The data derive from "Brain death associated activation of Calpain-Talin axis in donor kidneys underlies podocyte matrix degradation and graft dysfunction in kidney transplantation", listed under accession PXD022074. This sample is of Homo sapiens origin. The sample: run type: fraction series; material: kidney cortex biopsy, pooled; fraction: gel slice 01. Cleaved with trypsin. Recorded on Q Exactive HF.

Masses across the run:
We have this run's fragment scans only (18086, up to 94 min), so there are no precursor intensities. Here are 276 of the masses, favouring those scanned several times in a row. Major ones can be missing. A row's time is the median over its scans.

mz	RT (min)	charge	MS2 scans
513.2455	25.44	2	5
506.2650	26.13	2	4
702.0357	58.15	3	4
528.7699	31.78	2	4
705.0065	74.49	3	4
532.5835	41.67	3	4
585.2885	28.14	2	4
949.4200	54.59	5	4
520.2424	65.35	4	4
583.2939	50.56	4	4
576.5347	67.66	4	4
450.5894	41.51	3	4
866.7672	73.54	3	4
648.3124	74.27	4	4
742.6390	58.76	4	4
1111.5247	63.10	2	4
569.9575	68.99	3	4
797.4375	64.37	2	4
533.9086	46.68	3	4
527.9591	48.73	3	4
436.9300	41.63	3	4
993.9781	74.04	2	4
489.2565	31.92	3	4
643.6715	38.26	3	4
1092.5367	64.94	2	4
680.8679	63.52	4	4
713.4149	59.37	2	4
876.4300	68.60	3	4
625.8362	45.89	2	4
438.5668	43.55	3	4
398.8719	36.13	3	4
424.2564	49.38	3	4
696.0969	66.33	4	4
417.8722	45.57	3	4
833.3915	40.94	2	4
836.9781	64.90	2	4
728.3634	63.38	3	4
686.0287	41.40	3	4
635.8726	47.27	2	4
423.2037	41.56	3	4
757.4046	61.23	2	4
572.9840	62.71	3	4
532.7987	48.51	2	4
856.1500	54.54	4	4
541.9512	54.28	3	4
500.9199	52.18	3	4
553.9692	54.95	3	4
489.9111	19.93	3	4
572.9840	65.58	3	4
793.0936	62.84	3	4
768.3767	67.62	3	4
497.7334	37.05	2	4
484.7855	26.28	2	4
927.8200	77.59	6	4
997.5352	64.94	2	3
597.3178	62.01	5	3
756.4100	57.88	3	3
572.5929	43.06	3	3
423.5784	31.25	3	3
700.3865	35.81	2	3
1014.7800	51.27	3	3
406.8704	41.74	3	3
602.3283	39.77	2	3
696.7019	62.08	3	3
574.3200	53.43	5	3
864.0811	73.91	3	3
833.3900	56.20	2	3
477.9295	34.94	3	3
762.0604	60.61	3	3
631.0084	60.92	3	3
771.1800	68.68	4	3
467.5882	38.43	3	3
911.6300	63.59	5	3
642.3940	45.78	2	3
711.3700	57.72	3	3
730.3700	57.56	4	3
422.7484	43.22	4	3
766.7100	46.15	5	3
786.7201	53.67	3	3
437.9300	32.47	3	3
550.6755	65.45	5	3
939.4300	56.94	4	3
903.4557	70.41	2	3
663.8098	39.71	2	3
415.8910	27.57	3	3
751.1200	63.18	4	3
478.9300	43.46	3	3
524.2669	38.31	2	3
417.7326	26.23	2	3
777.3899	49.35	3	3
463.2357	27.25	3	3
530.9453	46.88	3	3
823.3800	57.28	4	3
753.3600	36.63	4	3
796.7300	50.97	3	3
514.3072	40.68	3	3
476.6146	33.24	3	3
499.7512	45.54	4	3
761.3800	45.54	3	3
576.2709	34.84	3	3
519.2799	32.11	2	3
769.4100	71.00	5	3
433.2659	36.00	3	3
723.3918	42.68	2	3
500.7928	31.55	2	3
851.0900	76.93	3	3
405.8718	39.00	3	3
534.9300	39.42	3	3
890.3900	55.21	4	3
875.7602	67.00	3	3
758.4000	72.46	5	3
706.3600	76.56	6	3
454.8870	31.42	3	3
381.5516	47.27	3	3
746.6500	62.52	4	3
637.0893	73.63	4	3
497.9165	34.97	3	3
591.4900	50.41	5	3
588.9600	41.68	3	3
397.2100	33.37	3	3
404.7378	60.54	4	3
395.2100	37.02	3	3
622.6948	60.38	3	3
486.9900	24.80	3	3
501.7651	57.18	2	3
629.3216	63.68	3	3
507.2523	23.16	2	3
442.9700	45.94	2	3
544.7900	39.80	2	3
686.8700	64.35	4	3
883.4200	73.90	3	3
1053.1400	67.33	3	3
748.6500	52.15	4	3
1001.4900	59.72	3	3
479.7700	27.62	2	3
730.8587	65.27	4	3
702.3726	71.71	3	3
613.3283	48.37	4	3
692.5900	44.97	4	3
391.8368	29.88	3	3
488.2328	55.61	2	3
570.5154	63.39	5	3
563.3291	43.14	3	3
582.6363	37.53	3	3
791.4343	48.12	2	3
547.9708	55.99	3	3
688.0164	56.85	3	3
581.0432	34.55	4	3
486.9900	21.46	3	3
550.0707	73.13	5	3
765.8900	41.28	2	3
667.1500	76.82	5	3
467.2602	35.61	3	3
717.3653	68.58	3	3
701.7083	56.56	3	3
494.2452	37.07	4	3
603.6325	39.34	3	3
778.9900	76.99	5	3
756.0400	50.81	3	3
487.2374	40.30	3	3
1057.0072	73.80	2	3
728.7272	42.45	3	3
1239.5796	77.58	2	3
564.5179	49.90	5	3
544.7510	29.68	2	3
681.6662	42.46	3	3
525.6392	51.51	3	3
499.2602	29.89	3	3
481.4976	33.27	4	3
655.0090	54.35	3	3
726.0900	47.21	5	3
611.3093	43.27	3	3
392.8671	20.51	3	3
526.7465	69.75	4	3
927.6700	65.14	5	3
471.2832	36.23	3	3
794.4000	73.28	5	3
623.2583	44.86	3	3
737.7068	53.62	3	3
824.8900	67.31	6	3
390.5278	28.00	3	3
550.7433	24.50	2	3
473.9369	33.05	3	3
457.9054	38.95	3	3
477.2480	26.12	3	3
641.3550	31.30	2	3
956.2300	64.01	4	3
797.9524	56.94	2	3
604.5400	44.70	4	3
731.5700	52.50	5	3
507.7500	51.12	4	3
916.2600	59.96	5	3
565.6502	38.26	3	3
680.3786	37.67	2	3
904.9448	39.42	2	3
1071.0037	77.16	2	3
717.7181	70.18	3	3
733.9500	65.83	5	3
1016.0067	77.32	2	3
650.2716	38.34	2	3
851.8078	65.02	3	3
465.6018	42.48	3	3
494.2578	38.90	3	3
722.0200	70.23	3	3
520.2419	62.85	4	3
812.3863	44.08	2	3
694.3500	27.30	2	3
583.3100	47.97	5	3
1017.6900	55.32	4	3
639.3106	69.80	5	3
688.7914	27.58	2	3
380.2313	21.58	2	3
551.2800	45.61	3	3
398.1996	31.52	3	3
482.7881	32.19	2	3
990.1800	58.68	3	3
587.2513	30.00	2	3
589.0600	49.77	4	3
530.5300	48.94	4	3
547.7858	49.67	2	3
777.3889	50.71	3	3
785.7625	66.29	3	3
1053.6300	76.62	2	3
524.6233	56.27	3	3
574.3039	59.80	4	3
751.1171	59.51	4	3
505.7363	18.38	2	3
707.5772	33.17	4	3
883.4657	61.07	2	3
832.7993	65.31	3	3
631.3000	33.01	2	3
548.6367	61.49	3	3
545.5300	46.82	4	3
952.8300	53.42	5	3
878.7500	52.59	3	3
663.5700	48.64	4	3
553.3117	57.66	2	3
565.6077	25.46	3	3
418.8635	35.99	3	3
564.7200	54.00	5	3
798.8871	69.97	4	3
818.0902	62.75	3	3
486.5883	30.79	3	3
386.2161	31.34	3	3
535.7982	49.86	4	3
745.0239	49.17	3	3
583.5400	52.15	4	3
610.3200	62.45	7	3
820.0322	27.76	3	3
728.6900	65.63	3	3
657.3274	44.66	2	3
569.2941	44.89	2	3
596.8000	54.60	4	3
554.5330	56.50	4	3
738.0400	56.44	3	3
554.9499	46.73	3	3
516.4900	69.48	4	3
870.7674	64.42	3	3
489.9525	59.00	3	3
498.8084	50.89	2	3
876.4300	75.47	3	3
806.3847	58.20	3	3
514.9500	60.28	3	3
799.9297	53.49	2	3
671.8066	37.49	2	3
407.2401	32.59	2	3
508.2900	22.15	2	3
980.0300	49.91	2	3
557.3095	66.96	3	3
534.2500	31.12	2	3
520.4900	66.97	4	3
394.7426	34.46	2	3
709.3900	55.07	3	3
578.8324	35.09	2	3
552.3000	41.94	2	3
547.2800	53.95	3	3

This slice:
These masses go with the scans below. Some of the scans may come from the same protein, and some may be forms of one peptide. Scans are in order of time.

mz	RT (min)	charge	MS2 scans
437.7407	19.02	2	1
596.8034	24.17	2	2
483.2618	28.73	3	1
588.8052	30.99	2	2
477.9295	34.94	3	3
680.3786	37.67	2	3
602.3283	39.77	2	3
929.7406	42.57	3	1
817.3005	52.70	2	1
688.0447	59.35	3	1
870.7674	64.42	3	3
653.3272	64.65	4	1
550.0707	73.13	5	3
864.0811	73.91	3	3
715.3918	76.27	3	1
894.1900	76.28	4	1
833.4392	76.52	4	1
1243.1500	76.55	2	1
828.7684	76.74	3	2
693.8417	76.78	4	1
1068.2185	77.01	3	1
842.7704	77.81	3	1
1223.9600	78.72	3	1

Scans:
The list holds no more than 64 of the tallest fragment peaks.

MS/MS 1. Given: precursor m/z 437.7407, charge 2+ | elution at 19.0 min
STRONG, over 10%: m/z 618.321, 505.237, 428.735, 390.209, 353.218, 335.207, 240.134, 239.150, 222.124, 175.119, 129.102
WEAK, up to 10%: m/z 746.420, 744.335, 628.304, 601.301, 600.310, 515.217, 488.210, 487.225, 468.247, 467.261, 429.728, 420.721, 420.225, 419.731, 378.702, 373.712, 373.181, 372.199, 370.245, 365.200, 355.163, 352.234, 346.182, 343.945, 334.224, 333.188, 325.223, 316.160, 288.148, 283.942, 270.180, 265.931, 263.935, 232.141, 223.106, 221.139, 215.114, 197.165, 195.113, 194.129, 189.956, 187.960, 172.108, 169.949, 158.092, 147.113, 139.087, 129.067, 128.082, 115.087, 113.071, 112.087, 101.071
Rank 1: QKIDGTGR [99%]
Peak assignments:
101.071,a1
112.087,immonium R-NH3
158.092,y1-NH3
175.119,y1
215.114,y2-NH3
232.141,y2
239.150,b2-H2O
240.134,b2-NH3
316.160,y3-NH3
333.188,y3
352.234,b3-H2O
353.218,b3-NH3
365.200,y7-NH3++
370.245,b3
372.199,y4-H2O
373.181,y4-NH3
373.712,y7++
390.209,y4
428.735,parent-H2O++
467.261,b4-H2O
468.247,b4-NH3
487.225,y5-H2O
488.210,y5-NH3
505.237,y5
600.310,y6-H2O
618.321,y6
746.420,y7

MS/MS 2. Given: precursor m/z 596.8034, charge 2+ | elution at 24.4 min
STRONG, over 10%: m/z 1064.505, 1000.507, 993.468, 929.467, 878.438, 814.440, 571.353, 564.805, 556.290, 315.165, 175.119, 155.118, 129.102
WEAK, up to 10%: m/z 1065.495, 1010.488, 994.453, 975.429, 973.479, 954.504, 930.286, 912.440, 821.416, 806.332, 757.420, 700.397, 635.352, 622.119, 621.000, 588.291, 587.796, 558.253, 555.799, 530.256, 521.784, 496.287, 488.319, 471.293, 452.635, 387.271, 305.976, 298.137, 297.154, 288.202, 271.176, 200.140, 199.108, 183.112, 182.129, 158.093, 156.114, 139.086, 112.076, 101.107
Rank 1: KADGGEM[+15.9949]TVIR [99%]
Peak assignments:
101.107,a1
158.093,y1-NH3
175.119,y1
182.129,b2-H2O
183.112,b2-NH3
200.140,b2
271.176,y2-NH3
288.202,y2
297.154,b3-H2O
298.137,b3-NH3
315.165,b3
387.271,y3
471.293,y4-NH3
488.319,y4
530.256,a6
558.253,b6
564.805,parent-CH4SO++
571.353,y5-CH4SO
587.796,parent-H2O++
588.291,parent-NH3++
635.352,y5
700.397,y6-CH4SO
757.420,y7-CH4SO
806.332,b8
814.440,y8-CH4SO
821.416,y7
878.438,y8
929.467,y9-CH4SO
993.468,y9
1000.507,y10-CH4SO
1064.505,y10

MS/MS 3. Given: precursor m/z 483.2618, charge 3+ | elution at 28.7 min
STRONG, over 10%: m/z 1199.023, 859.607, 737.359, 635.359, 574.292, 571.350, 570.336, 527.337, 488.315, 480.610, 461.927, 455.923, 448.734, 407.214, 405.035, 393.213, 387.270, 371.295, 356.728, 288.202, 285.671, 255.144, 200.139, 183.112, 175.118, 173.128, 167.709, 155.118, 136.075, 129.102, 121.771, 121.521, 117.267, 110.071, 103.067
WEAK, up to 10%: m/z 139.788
Against scan 2, this peptide measures about 255.17 Da heavier. Shared peaks include scan 2's y1, y2, y3, y4 and y5. Shifted by that mass: scan 2's b3 to 570.336 (b5 here).
Rank 1: VRKADGGEM[+15.9949]TVIR [99%]
Peak assignments:
175.118,y1
285.671,b5++
288.202,y2
387.270,y3
407.214,b8++
461.927,parent-CH4SO+++
488.315,y4
570.336,b5
635.359,y5

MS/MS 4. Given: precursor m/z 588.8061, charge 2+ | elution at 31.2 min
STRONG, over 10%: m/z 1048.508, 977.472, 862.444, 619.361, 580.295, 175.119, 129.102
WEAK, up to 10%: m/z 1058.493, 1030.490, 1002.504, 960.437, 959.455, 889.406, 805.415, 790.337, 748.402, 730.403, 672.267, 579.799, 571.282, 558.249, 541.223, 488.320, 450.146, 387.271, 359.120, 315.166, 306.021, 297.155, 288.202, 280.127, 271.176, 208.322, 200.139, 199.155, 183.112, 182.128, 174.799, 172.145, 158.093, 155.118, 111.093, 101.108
Compared with scan 2, the neutral mass is about 15.99 Da lighter. The peaks in common include that scan's b2, b3, b6, y1, y2, y3 and y4. Shifted by that mass: scan 2's b8 to 790.337, y5 to 619.361, y7 to 805.415, y8 to 862.444, y9 to 977.472.
Rank 1: KADGGEMTVIR [99%]
Peak assignments:
101.108,a1
158.093,y1-NH3
172.145,a2
175.119,y1
182.128,b2-H2O
183.112,b2-NH3
200.139,b2
271.176,y2-NH3
288.202,y2
297.155,b3-H2O
315.166,b3
359.120,DGGE internal
387.271,y3
488.320,y4
541.223,b6-NH3
558.249,b6
579.799,parent-H2O++
580.295,parent-NH3++
619.361,y5
672.267,b7-NH3
748.402,y6
790.337,b8
805.415,y7
862.444,y8
889.406,b9
959.455,y9-H2O
960.437,y9-NH3
977.472,y9
1002.504,b10
1030.490,y10-H2O
1048.508,y10

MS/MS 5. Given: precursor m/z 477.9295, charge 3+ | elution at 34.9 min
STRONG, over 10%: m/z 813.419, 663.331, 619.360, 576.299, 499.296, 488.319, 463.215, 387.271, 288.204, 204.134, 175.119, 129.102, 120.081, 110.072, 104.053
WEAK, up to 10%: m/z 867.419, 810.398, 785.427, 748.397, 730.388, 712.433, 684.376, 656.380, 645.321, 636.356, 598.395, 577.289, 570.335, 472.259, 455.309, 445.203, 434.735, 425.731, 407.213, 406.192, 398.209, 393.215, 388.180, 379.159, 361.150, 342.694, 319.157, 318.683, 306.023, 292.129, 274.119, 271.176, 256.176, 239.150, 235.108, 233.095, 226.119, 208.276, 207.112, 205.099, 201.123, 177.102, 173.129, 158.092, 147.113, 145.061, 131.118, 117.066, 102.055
Against scan 3, the neutral mass is about 16.00 Da lighter. Recurring here: scan 3's b5, b8++, y1, y2, y3 and y4. Moved by the same mass: scan 3's y5 to 619.360.
Rank 1: VRKADGGEMTVIR [99%]
Peak assignments:
102.055,immonium E
104.053,immonium M
120.081,b2-NH3++
158.092,y1-NH3
173.129,TV-CO internal
175.119,y1
201.123,TV internal
205.099,MT-CO internal
233.095,MT internal
239.150,b2-NH3
256.176,b2
271.176,y2-NH3
288.204,y2
342.694,b7++
387.271,y3
398.209,b8-H2O++
407.213,b8++
455.309,b4
472.259,parent-NH3+++
488.319,y4
570.335,b5
619.360,y5
656.380,a7
684.376,b7
730.388,y6-H2O
748.397,y6
785.427,a8
813.419,b8

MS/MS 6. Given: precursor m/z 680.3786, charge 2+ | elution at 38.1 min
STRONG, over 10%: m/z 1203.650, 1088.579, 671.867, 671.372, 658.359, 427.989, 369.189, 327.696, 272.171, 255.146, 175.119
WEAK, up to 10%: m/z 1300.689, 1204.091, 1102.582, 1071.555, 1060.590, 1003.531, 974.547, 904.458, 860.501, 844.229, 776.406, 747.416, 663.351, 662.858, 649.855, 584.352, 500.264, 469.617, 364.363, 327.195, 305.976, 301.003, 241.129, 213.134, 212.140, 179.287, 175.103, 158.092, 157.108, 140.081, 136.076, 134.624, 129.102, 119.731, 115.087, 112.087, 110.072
Rank 1: RTVVQYLNNPR [99%]
Peak assignments:
112.087,immonium R-NH3
136.076,immonium Y
157.108,y1-H2O
158.092,y1-NH3
175.119,y1
241.129,b2-NH3
255.146,y2-NH3
272.171,y2
369.189,y3-NH3
500.264,y4
584.352,b5
671.372,parent-H2O++
671.867,parent-NH3++
747.416,b6
776.406,y6
860.501,b7
904.458,y7
974.547,b8
1003.531,y8
1060.590,a9
1071.555,b9-NH3
1088.579,b9
1203.650,y10

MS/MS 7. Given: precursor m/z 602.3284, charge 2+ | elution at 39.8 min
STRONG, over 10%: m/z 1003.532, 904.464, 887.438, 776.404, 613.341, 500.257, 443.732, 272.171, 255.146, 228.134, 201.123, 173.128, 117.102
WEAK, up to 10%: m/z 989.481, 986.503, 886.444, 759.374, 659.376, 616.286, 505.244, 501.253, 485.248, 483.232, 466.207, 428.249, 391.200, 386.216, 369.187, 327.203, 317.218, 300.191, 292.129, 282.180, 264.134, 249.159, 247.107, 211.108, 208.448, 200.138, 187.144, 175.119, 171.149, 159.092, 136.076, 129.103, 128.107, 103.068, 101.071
Against scan 6, this peptide measures about 156.10 Da lighter. The peaks in common include scan 6's y1, y2, y4, y6, y7 and y8. Shifted by that mass: that scan's b5 to 428.249 (b4 here).
Rank 1: TVVQYLNNPR [99%]
Peak assignments:
101.071,immonium Q
136.076,immonium Y
173.128,a2
175.119,y1
200.138,VQ-CO internal
201.123,b2
228.134,VQ internal
255.146,y2-NH3
264.134,QY-CO internal
272.171,y2
282.180,b3-H2O
292.129,QY internal
300.191,b3
327.203,VVQ internal
369.187,y3-NH3
386.216,y3
391.200,VQY internal
428.249,b4
483.232,y4-NH3
500.257,y4
613.341,y5
759.374,y6-NH3
776.404,y6
887.438,y7-NH3
904.464,y7
986.503,y8-NH3
1003.532,y8

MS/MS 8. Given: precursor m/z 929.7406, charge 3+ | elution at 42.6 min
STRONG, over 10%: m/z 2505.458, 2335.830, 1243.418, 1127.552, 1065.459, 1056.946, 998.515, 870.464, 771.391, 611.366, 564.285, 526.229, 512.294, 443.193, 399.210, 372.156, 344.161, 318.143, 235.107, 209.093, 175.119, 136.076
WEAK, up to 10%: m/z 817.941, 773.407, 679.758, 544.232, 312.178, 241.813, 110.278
Rank 1: [-17.0265]-QPYATNPC[+57.0215]KDNNGGC[+57.0215]EQVC[+57.0215]VLSHR [99%]
Peak assignments:
136.076,immonium Y
175.119,y1
209.093,b2
235.107,YA internal
312.178,y2
344.161,a3
372.156,b3
399.210,y3
443.193,b4
512.294,y4
526.229,b5-H2O
544.232,b5
564.285,y9++
611.366,y5
771.391,y6
870.464,y7
998.515,y8
1056.946,y18-NH3++
1065.459,y18++
1127.552,y9

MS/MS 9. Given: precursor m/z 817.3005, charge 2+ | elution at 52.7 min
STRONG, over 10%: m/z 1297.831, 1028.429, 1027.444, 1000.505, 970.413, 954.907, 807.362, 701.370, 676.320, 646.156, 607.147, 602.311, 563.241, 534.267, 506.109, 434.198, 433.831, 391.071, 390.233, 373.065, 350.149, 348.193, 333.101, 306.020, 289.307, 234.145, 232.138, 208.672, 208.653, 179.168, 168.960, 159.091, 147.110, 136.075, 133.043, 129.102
Rank 1: C[+39.9949]SC[+57.0215]DTGYMLESDGR [75%]; alternatively anything else [25%]
Peak assignments:
133.043,immonium C(cam)
136.075,immonium Y
232.138,y2
373.065,b3-H2O
391.071,b3
434.198,y4
563.241,y5
607.147,b5
646.156,b6-H2O
676.320,y6
807.362,y7
970.413,y8
1027.444,y9

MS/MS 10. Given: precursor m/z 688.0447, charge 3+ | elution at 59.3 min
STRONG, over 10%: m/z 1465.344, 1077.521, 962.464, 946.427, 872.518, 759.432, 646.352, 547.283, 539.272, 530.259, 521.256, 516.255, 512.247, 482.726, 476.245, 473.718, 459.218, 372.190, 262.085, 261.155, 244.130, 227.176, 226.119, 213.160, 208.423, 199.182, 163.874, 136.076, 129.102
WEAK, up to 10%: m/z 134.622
Rank 1: TC[+57.0215]KVTASESLLLLVASQNK [99%]
Peak assignments:
129.102,y1-H2O
199.182,LL-CO internal
213.160,LV internal
227.176,LL internal
244.130,y2-NH3
261.155,y2
262.085,b2
372.190,y3-NH3
459.218,y4-NH3
473.718,b9-H2O++
476.245,y4
482.726,b9++
530.259,y5-NH3
547.283,y5
646.352,y6
759.432,y7
872.518,y8
946.427,b9-H2O
1077.521,b10

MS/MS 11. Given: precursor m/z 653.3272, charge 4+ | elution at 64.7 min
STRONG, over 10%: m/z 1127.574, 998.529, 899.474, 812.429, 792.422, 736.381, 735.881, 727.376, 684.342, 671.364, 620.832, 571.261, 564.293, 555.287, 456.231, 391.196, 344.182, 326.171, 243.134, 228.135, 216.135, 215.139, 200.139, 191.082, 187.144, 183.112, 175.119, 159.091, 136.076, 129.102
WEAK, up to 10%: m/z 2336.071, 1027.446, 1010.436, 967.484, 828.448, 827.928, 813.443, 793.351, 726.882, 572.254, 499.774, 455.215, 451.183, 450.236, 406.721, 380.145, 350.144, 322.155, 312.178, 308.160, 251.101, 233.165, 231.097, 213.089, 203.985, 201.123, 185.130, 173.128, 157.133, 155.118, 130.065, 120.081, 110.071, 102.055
Rank 1: NLYWTDYALETIEVSKIDGSHR [99%]
Peak assignments:
102.055,immonium E
110.071,immonium H
136.076,immonium Y
157.133,AL-CO internal
159.091,immonium W
175.119,y1
185.130,AL internal
187.144,TI-CO internal
200.139,a2
213.089,ET-H2O internal
215.139,TI internal
216.135,SK internal
228.135,b2
231.097,ET internal
243.134,LE internal
312.178,y2
326.171,LET-H2O internal
344.182,LET internal
380.145,TDY internal
391.196,b3
406.721,y7++
450.236,y8++
451.183,TDYA internal
456.231,y4
499.774,y9++
555.287,y10-H2O++
564.293,y10++
571.261,y5
620.832,y11++
671.364,y12++
684.342,y6
726.882,y13-H2O++
727.376,y13-NH3++
735.881,y13++
736.381,y13++ iso1
792.422,y14++
793.351,b6
812.429,y7
827.928,y15++
899.474,y8
998.529,y9
1010.436,b8-NH3
1027.446,b8
1127.574,y10

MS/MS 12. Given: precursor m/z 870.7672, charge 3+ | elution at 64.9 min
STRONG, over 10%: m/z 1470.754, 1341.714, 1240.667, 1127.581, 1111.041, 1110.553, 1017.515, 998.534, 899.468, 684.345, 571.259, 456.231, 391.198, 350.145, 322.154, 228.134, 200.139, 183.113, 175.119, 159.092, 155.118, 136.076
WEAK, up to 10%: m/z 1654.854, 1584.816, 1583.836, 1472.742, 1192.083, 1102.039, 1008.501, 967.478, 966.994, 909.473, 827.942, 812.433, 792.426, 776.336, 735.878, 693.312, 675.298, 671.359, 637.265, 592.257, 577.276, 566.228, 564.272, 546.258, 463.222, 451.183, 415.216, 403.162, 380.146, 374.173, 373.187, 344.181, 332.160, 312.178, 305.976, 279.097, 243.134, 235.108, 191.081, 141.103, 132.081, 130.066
The same neutral mass as scan 11, at another charge and at about the same time. Recurring here: that scan's y7, y8, y9, y10, y12++, y13++, y14++ and y15++.
Rank 1: NLYWTDYALETIEVSKIDGSHR [99%]
Peak assignments:
136.076,immonium Y
159.092,immonium W
175.119,y1
200.139,a2
228.134,b2
235.108,YA internal
243.134,LE internal
279.097,DY internal
312.178,y2
344.181,LET internal
373.187,b3-H2O
374.173,b3-NH3
380.146,TDY internal
391.198,b3
403.162,WTD internal
415.216,ALET internal
451.183,TDYA internal
456.231,y4
463.222,DYAL internal
566.228,YWTD internal
571.259,y5
577.276,b4
671.359,y12++
684.345,y6
735.878,y13++
792.426,y14++
812.433,y7
827.942,y15++
899.468,y8
909.473,y16++
966.994,y17++
998.534,y9
1008.501,y18-H2O++
1017.515,y18++
1102.039,y19-NH3++
1110.553,y19++
1127.581,y10
1192.083,y20++
1240.667,y11
1341.714,y12
1470.754,y13
1583.836,y14

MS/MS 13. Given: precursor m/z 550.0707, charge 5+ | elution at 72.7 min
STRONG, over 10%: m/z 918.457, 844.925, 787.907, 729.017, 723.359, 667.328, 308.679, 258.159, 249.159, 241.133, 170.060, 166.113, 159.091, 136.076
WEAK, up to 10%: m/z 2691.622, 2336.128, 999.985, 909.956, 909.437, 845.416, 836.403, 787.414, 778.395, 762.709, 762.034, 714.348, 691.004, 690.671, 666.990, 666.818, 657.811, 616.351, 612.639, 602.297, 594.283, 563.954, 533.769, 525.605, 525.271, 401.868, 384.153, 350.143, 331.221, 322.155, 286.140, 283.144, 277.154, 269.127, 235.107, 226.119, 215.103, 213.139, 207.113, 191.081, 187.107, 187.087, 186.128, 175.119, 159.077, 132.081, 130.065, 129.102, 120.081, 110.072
Rank 1: LYWVDAYFDKIEHSTFDGLDRR [99%]
Peak assignments:
110.072,immonium H
120.081,immonium F
136.076,immonium Y
159.091,immonium W
166.113,y2++
175.119,y1
187.107,VD-CO internal
207.113,AY-CO internal
215.103,VD internal
235.107,AY internal
249.159,a2
277.154,b2
286.140,VDA internal
308.679,y5++
331.221,y2
401.868,y10+++
525.271,y13+++
525.605,y13+++ iso1
533.769,y9++
602.297,y10++
612.639,y15+++
616.351,y5
657.811,y11-H2O++
666.818,y11++
666.990,y16+++
667.328,y16+++ iso1
690.671,y17+++
691.004,y17+++ iso1
714.348,y6-NH3
723.359,y12++
729.017,y18+++
762.034,y19+++
778.395,y13-H2O++
787.414,y13++
836.403,y14-NH3++
844.925,y14++
909.437,y15-H2O++
909.956,y15-NH3++
918.457,y15++
999.985,y16++

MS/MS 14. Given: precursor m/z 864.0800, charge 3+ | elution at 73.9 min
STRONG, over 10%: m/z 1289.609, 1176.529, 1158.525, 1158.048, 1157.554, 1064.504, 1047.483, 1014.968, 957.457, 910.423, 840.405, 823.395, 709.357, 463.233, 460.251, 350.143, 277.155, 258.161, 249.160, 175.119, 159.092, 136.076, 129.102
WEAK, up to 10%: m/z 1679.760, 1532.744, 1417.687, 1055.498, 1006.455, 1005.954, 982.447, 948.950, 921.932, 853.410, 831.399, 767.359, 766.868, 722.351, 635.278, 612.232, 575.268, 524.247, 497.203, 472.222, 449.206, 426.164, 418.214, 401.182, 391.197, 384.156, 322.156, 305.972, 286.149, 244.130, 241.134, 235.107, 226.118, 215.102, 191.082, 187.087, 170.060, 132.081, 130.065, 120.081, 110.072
Relative to scan 13, this peptide measures about 156.10 Da lighter. The peaks in common include scan 13's b2 and y1. Moved by the same mass, divided by the ion's charge: scan 13's y5 to 460.251 (y4 here), y10++ to 524.247 (y9++ here), y13++ to 709.357 (y12++ here), y14++ to 766.868 (y13++ here), y15++ to 840.405 (y14++ here).
Rank 1: LYWVDAYFDKIEHSTFDGLDR [99%]
Peak assignments:
110.072,immonium H
120.081,immonium F
136.076,immonium Y
159.092,immonium W
175.119,y1
215.102,VD internal
235.107,AY internal
244.130,DK internal
249.160,a2
277.155,b2
391.197,FDK internal
401.182,WVD internal
426.164,YFD internal
449.206,VDAY internal
460.251,y4
463.233,b3
472.222,WVDA internal
497.203,DAYF internal
524.247,y9++
709.357,y12++
722.351,y6
766.868,y13++
823.395,y7
831.399,y14-H2O++
840.405,y14++
910.423,y8
921.932,y15++
948.950,y16-NH3++
957.457,y16++
1005.954,y17-H2O++
1006.455,y17-NH3++
1014.968,y17++
1047.483,y9
1055.498,y18-H2O++
1064.504,y18++
1157.554,y19++
1158.048,y19++ iso1
1158.525,y10-H2O
1176.529,y10
1289.609,y11
1532.744,y13

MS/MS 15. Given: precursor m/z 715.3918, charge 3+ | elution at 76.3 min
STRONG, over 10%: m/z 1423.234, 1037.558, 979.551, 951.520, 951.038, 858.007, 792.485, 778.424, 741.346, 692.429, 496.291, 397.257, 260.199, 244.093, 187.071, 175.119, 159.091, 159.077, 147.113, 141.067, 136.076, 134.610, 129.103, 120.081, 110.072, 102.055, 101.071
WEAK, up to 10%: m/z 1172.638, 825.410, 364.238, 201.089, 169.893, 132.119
Rank 1: ADGGEMTVIRSGIAYILHLK [90%]
Peak assignments:
102.055,immonium E
110.072,immonium H
129.103,y1-H2O
136.076,immonium Y
147.113,y1
159.077,a2
187.071,b2
244.093,b3
260.199,y2
364.238,ILH internal
397.257,y3
692.429,y12++
792.485,y14++
858.007,y15++
951.038,y17++
979.551,y18++

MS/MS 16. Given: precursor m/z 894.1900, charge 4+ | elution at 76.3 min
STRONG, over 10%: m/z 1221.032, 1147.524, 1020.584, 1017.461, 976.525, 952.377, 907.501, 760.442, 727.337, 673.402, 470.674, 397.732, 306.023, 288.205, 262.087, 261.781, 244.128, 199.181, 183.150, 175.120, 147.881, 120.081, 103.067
Rank 1: C[+57.0215]TFGFQLDTDERHC[+57.0215]IAVQN[+0.9840]FLIFSSQVAIR [50%]; alternatively C[+57.0215]TFGFQ[+0.9840]LDTDERHC[+57.0215]IAVQNFLIFSSQVAIR [15%]; alternatively C[+57.0215]TFGFQLDTDERHC[+57.0215]IAVQNFLIFSSQVAIR picked at isotope +1 [15%]; alternatively C[+57.0215]TFGFQLDTDERHC[+57.0215]IAVQ[+0.9840]NFLIFSSQVAIR [10%]
The 1 Da shift has two readings: isotope or deamidation.
Peak assignments for the first candidate:
120.081,immonium F
175.120,y1
262.087,b2
288.205,y2
673.402,y6
760.442,y7
907.501,y8
952.377,b8-NH3
1017.461,b17-NH3++
1020.584,y9
1147.524,b19++
1221.032,b20++

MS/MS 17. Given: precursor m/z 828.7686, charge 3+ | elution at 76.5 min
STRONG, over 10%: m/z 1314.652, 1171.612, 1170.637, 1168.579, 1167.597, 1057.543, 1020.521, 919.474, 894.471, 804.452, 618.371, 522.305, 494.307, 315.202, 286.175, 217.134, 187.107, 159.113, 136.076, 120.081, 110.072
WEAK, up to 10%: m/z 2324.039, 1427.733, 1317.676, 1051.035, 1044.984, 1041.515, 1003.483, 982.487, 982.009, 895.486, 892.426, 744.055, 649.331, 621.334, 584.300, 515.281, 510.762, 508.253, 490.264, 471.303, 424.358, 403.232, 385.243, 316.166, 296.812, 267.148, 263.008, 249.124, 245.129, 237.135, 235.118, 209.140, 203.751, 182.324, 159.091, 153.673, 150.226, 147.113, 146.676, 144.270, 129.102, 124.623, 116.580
Rank 1: SVVVHPFAGYLFFTDWFRPAK [99%]
Peak assignments:
110.072,immonium H
120.081,immonium F
129.102,y1-H2O
136.076,immonium Y
147.113,y1
159.091,immonium W
159.113,a2
187.107,b2
209.140,VH-CO internal
217.134,PF-CO internal
235.118,HP internal
237.135,VH internal
245.129,PF internal
249.124,FT internal
286.175,b3
315.202,y3
316.166,PFA internal
385.243,b4
471.303,y4
494.307,a5
510.762,y8++
522.305,b5
584.300,y9++
618.371,y5
649.331,PFAGYL internal
804.452,y6
894.471,b9
919.474,y7
1020.521,y8
1041.515,y17-H2O++
1057.543,b10
1167.597,y9
1170.637,b11
1314.652,y10
1427.733,y11

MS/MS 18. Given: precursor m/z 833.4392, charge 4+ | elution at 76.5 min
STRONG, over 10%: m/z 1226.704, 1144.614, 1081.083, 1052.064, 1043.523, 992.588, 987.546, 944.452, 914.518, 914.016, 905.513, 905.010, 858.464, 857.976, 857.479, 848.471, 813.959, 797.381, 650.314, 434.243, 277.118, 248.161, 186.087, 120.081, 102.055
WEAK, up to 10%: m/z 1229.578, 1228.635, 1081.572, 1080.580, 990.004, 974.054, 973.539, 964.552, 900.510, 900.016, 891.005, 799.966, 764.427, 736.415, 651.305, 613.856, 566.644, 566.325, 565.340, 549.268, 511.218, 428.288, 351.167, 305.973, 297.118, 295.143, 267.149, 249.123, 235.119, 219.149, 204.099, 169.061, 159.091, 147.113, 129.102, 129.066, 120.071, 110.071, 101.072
Rank 1: KTVVHGGSLIPHPFGVSLFEGQVFFTDWTK [99%]
Peak assignments:
101.072,immonium Q
102.055,immonium E
110.071,immonium H
120.081,immonium F
129.102,y1-H2O
147.113,y1
159.091,immonium W
186.087,GQ internal
235.119,PH internal
248.161,y2
249.123,FT internal
267.149,FF-CO internal
277.118,FE internal
295.143,FF internal
428.288,b4
434.243,y3
511.218,FFTD internal
549.268,y4
565.340,b5
613.856,b12++
650.314,y5
764.427,b15++
797.381,y6
813.959,b16++
848.471,b17-H2O++
857.479,b17++
857.976,b17++ iso1
905.010,b18-H2O++
905.513,b18-NH3++
914.016,b18++
914.518,b18++ iso1
944.452,y7
987.546,b19++
992.588,b10
1043.523,y8
1052.064,b20++
1080.580,b21++
1144.614,b22++
1226.704,b12

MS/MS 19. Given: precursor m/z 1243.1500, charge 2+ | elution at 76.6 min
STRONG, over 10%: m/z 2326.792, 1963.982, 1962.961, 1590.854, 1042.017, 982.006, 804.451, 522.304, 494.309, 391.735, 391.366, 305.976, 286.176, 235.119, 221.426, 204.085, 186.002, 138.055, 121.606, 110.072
Rank 1: SVVVHPFAGYLFFTDWFRPAK picked at isotope +1 [60%]; alternatively anything else [40%]
Peak assignments:
110.072,immonium H
235.119,HP internal
286.176,b3
494.309,a5
522.304,b5
804.451,y6
982.006,y16++
1042.017,y17-NH3++

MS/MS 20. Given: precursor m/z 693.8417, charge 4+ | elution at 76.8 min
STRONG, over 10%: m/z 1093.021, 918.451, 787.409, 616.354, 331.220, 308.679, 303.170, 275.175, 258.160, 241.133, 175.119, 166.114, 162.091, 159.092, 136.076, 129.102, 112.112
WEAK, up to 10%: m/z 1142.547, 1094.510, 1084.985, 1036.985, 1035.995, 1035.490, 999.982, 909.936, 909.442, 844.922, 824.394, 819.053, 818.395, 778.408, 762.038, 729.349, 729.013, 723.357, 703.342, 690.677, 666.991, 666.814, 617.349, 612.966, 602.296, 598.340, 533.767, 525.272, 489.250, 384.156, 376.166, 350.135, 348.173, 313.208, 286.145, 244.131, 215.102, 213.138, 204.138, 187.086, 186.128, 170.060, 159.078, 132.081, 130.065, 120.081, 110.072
Against scan 13, the neutral mass is about 26.02 Da heavier. Recurring here: scan 13's y13+++, y14++, y15++, y16++, y16+++, y17+++, y18+++ and y19+++. Moved by the same mass: that scan's b2 to 303.170.
Rank 1: [+26.0157]-LYWVDAYFDKIEHSTFDGLDRR [85%]; alternatively anything else [15%]
Peak assignments:
110.072,immonium H
112.112,a1
120.081,immonium F
136.076,immonium Y
159.092,immonium W
166.114,y2++
175.119,y1
215.102,VD internal
244.131,DK internal
275.175,a2
303.170,b2
308.679,y5++
313.208,y2-H2O
331.220,y2
350.135,DAY internal
489.250,b3
525.272,y13+++
533.767,y9++
598.340,y5-H2O
602.296,y10++
616.354,y5
666.814,y11++
666.991,y16+++
690.677,y17+++
703.342,b5
723.357,y12++
729.013,y18+++
729.349,y18+++ iso1
762.038,y19+++
778.408,y13-H2O++
787.409,y13++
844.922,y14++
909.442,y15-H2O++
909.936,y15-NH3++
918.451,y15++
999.982,y16++
1093.021,y18++
1142.547,y19++

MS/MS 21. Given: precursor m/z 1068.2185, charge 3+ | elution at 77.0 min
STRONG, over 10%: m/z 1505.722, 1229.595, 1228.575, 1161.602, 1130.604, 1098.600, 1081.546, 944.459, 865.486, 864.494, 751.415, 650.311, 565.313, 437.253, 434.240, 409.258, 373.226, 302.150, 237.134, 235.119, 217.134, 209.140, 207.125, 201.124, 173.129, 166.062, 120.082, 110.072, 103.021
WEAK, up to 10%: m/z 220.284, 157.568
Against scan 18, the neutral mass is about 128.09 Da lighter. Recurring here: scan 18's y3, y5 and y7. Moved by the same mass: scan 18's b5 to 437.253 (b4 here), b10 to 864.494 (b9 here), b12 to 1098.600 (b11 here).
Rank 1: TVVHGGSLIPHPFGVSLFEGQVFFTDWTK [90%]
Peak assignments:
110.072,immonium H
120.082,immonium F
173.129,a2
201.124,b2
207.125,PH-CO internal
209.140,VH-CO internal
235.119,PH internal
237.134,VH internal
302.150,PFG internal
409.258,a4
434.240,y3
437.253,b4
650.311,y5
751.415,b8
864.494,b9
944.459,y7
1098.600,b11
1228.575,y10

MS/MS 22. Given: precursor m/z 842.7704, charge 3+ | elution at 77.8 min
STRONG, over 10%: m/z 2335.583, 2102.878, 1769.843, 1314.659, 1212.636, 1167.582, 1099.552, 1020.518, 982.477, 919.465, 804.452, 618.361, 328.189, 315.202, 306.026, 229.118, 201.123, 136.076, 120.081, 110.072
Against scan 17, this peptide measures about 42.01 Da heavier. Shared peaks include scan 17's y3, y5, y6, y7, y8, y9 and y10. Moved by the same mass: that scan's b2 to 229.118, b3 to 328.189, b10 to 1099.552, b11 to 1212.636.
Rank 1: [+42.0106]-SVVVHPFAGYLFFTDWFRPAK [85%]; alternatively anything else [15%]
Peak assignments:
110.072,immonium H
120.081,immonium F
136.076,immonium Y
201.123,a2
229.118,b2
315.202,y3
328.189,b3
618.361,y5
804.452,y6
919.465,y7
1020.518,y8
1099.552,b10
1167.582,y9
1212.636,b11
1314.659,y10

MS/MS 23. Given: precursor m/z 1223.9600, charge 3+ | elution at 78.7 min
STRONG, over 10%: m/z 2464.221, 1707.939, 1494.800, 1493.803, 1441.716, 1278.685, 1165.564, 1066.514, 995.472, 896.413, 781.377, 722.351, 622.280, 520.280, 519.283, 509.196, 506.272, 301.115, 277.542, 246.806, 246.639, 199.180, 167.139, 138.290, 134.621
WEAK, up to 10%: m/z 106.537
Rank 1: IIADSVTSQVHNIYSLVENGSYIVAVDFDSISGR picked at isotope +1 [40%]; alternatively IIADSVTSQVHNIYSLVEN[+0.9840]GSYIVAVDFDSISGR [15%]; alternatively anything else [45%]
The 1 Da shift has two readings: isotope or deamidation.
Peak assignments for the first candidate:
199.180,a2
519.283,y5
781.377,y7
896.413,y8
995.472,y9
1066.514,y10
1165.564,y11
1278.685,y12
1441.716,y13

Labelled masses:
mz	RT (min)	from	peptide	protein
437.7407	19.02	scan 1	QKIDGTGR	LRP2
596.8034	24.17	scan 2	KADGGEM[+15.9949]TVIR	LRP2
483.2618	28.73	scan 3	VRKADGGEM[+15.9949]TVIR	LRP2
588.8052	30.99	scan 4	KADGGEMTVIR	LRP2
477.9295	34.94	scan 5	VRKADGGEMTVIR	LRP2
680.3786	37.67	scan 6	RTVVQYLNNPR	LRP2
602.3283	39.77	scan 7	TVVQYLNNPR	LRP2
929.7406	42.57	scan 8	[-17.0265]-QPYATNPC[+57.0215]KDNNGGC[+57.0215]EQVC[+57.0215]VLSHR	LRP2
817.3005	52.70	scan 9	C[+39.9949]SC[+57.0215]DTGYMLESDGR (uncertain)	LRP2, if the peptide is right
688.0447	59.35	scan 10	TC[+57.0215]KVTASESLLLLVASQNK	LRP2
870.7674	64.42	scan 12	NLYWTDYALETIEVSKIDGSHR	LRP2
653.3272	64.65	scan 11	NLYWTDYALETIEVSKIDGSHR	LRP2
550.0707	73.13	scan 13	LYWVDAYFDKIEHSTFDGLDRR	LRP2
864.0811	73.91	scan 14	LYWVDAYFDKIEHSTFDGLDR	LRP2
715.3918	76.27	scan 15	ADGGEMTVIRSGIAYILHLK	LRP2
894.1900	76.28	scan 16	C[+57.0215]TFGFQLDTDERHC[+57.0215]IAVQN[+0.9840]FLIFSSQVAIR (uncertain)	LRP2
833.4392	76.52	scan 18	KTVVHGGSLIPHPFGVSLFEGQVFFTDWTK	LRP2
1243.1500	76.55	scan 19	SVVVHPFAGYLFFTDWFRPAK picked at isotope +1 (uncertain)	LRP2, if the peptide is right
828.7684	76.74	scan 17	SVVVHPFAGYLFFTDWFRPAK	LRP2
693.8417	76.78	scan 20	[+26.0157]-LYWVDAYFDKIEHSTFDGLDRR	LRP2
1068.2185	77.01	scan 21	TVVHGGSLIPHPFGVSLFEGQVFFTDWTK	LRP2
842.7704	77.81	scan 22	[+42.0106]-SVVVHPFAGYLFFTDWFRPAK	LRP2
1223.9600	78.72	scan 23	IIADSVTSQVHNIYSLVENGSYIVAVDFDSISGR picked at isotope +1 (only a guess)	LRP2, if the peptide is right

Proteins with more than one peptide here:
- Scans 1, 2, 3, 4, 5, 6, 7, 8, 10, 11, 12, 13, 14, 15, 16, 17, 18, 20, 21 and 22: 15 peptides of Low-density lipoprotein receptor-related protein 2 (LRP2, P98164). These scans cover residues 592-621, 656-679, 691-720, 768-775, 819-850, 884-905, 939-961, 1427-1445 and 1522-1543 of its 4655 residues. Scans 9, 19 and 23 may belong here too.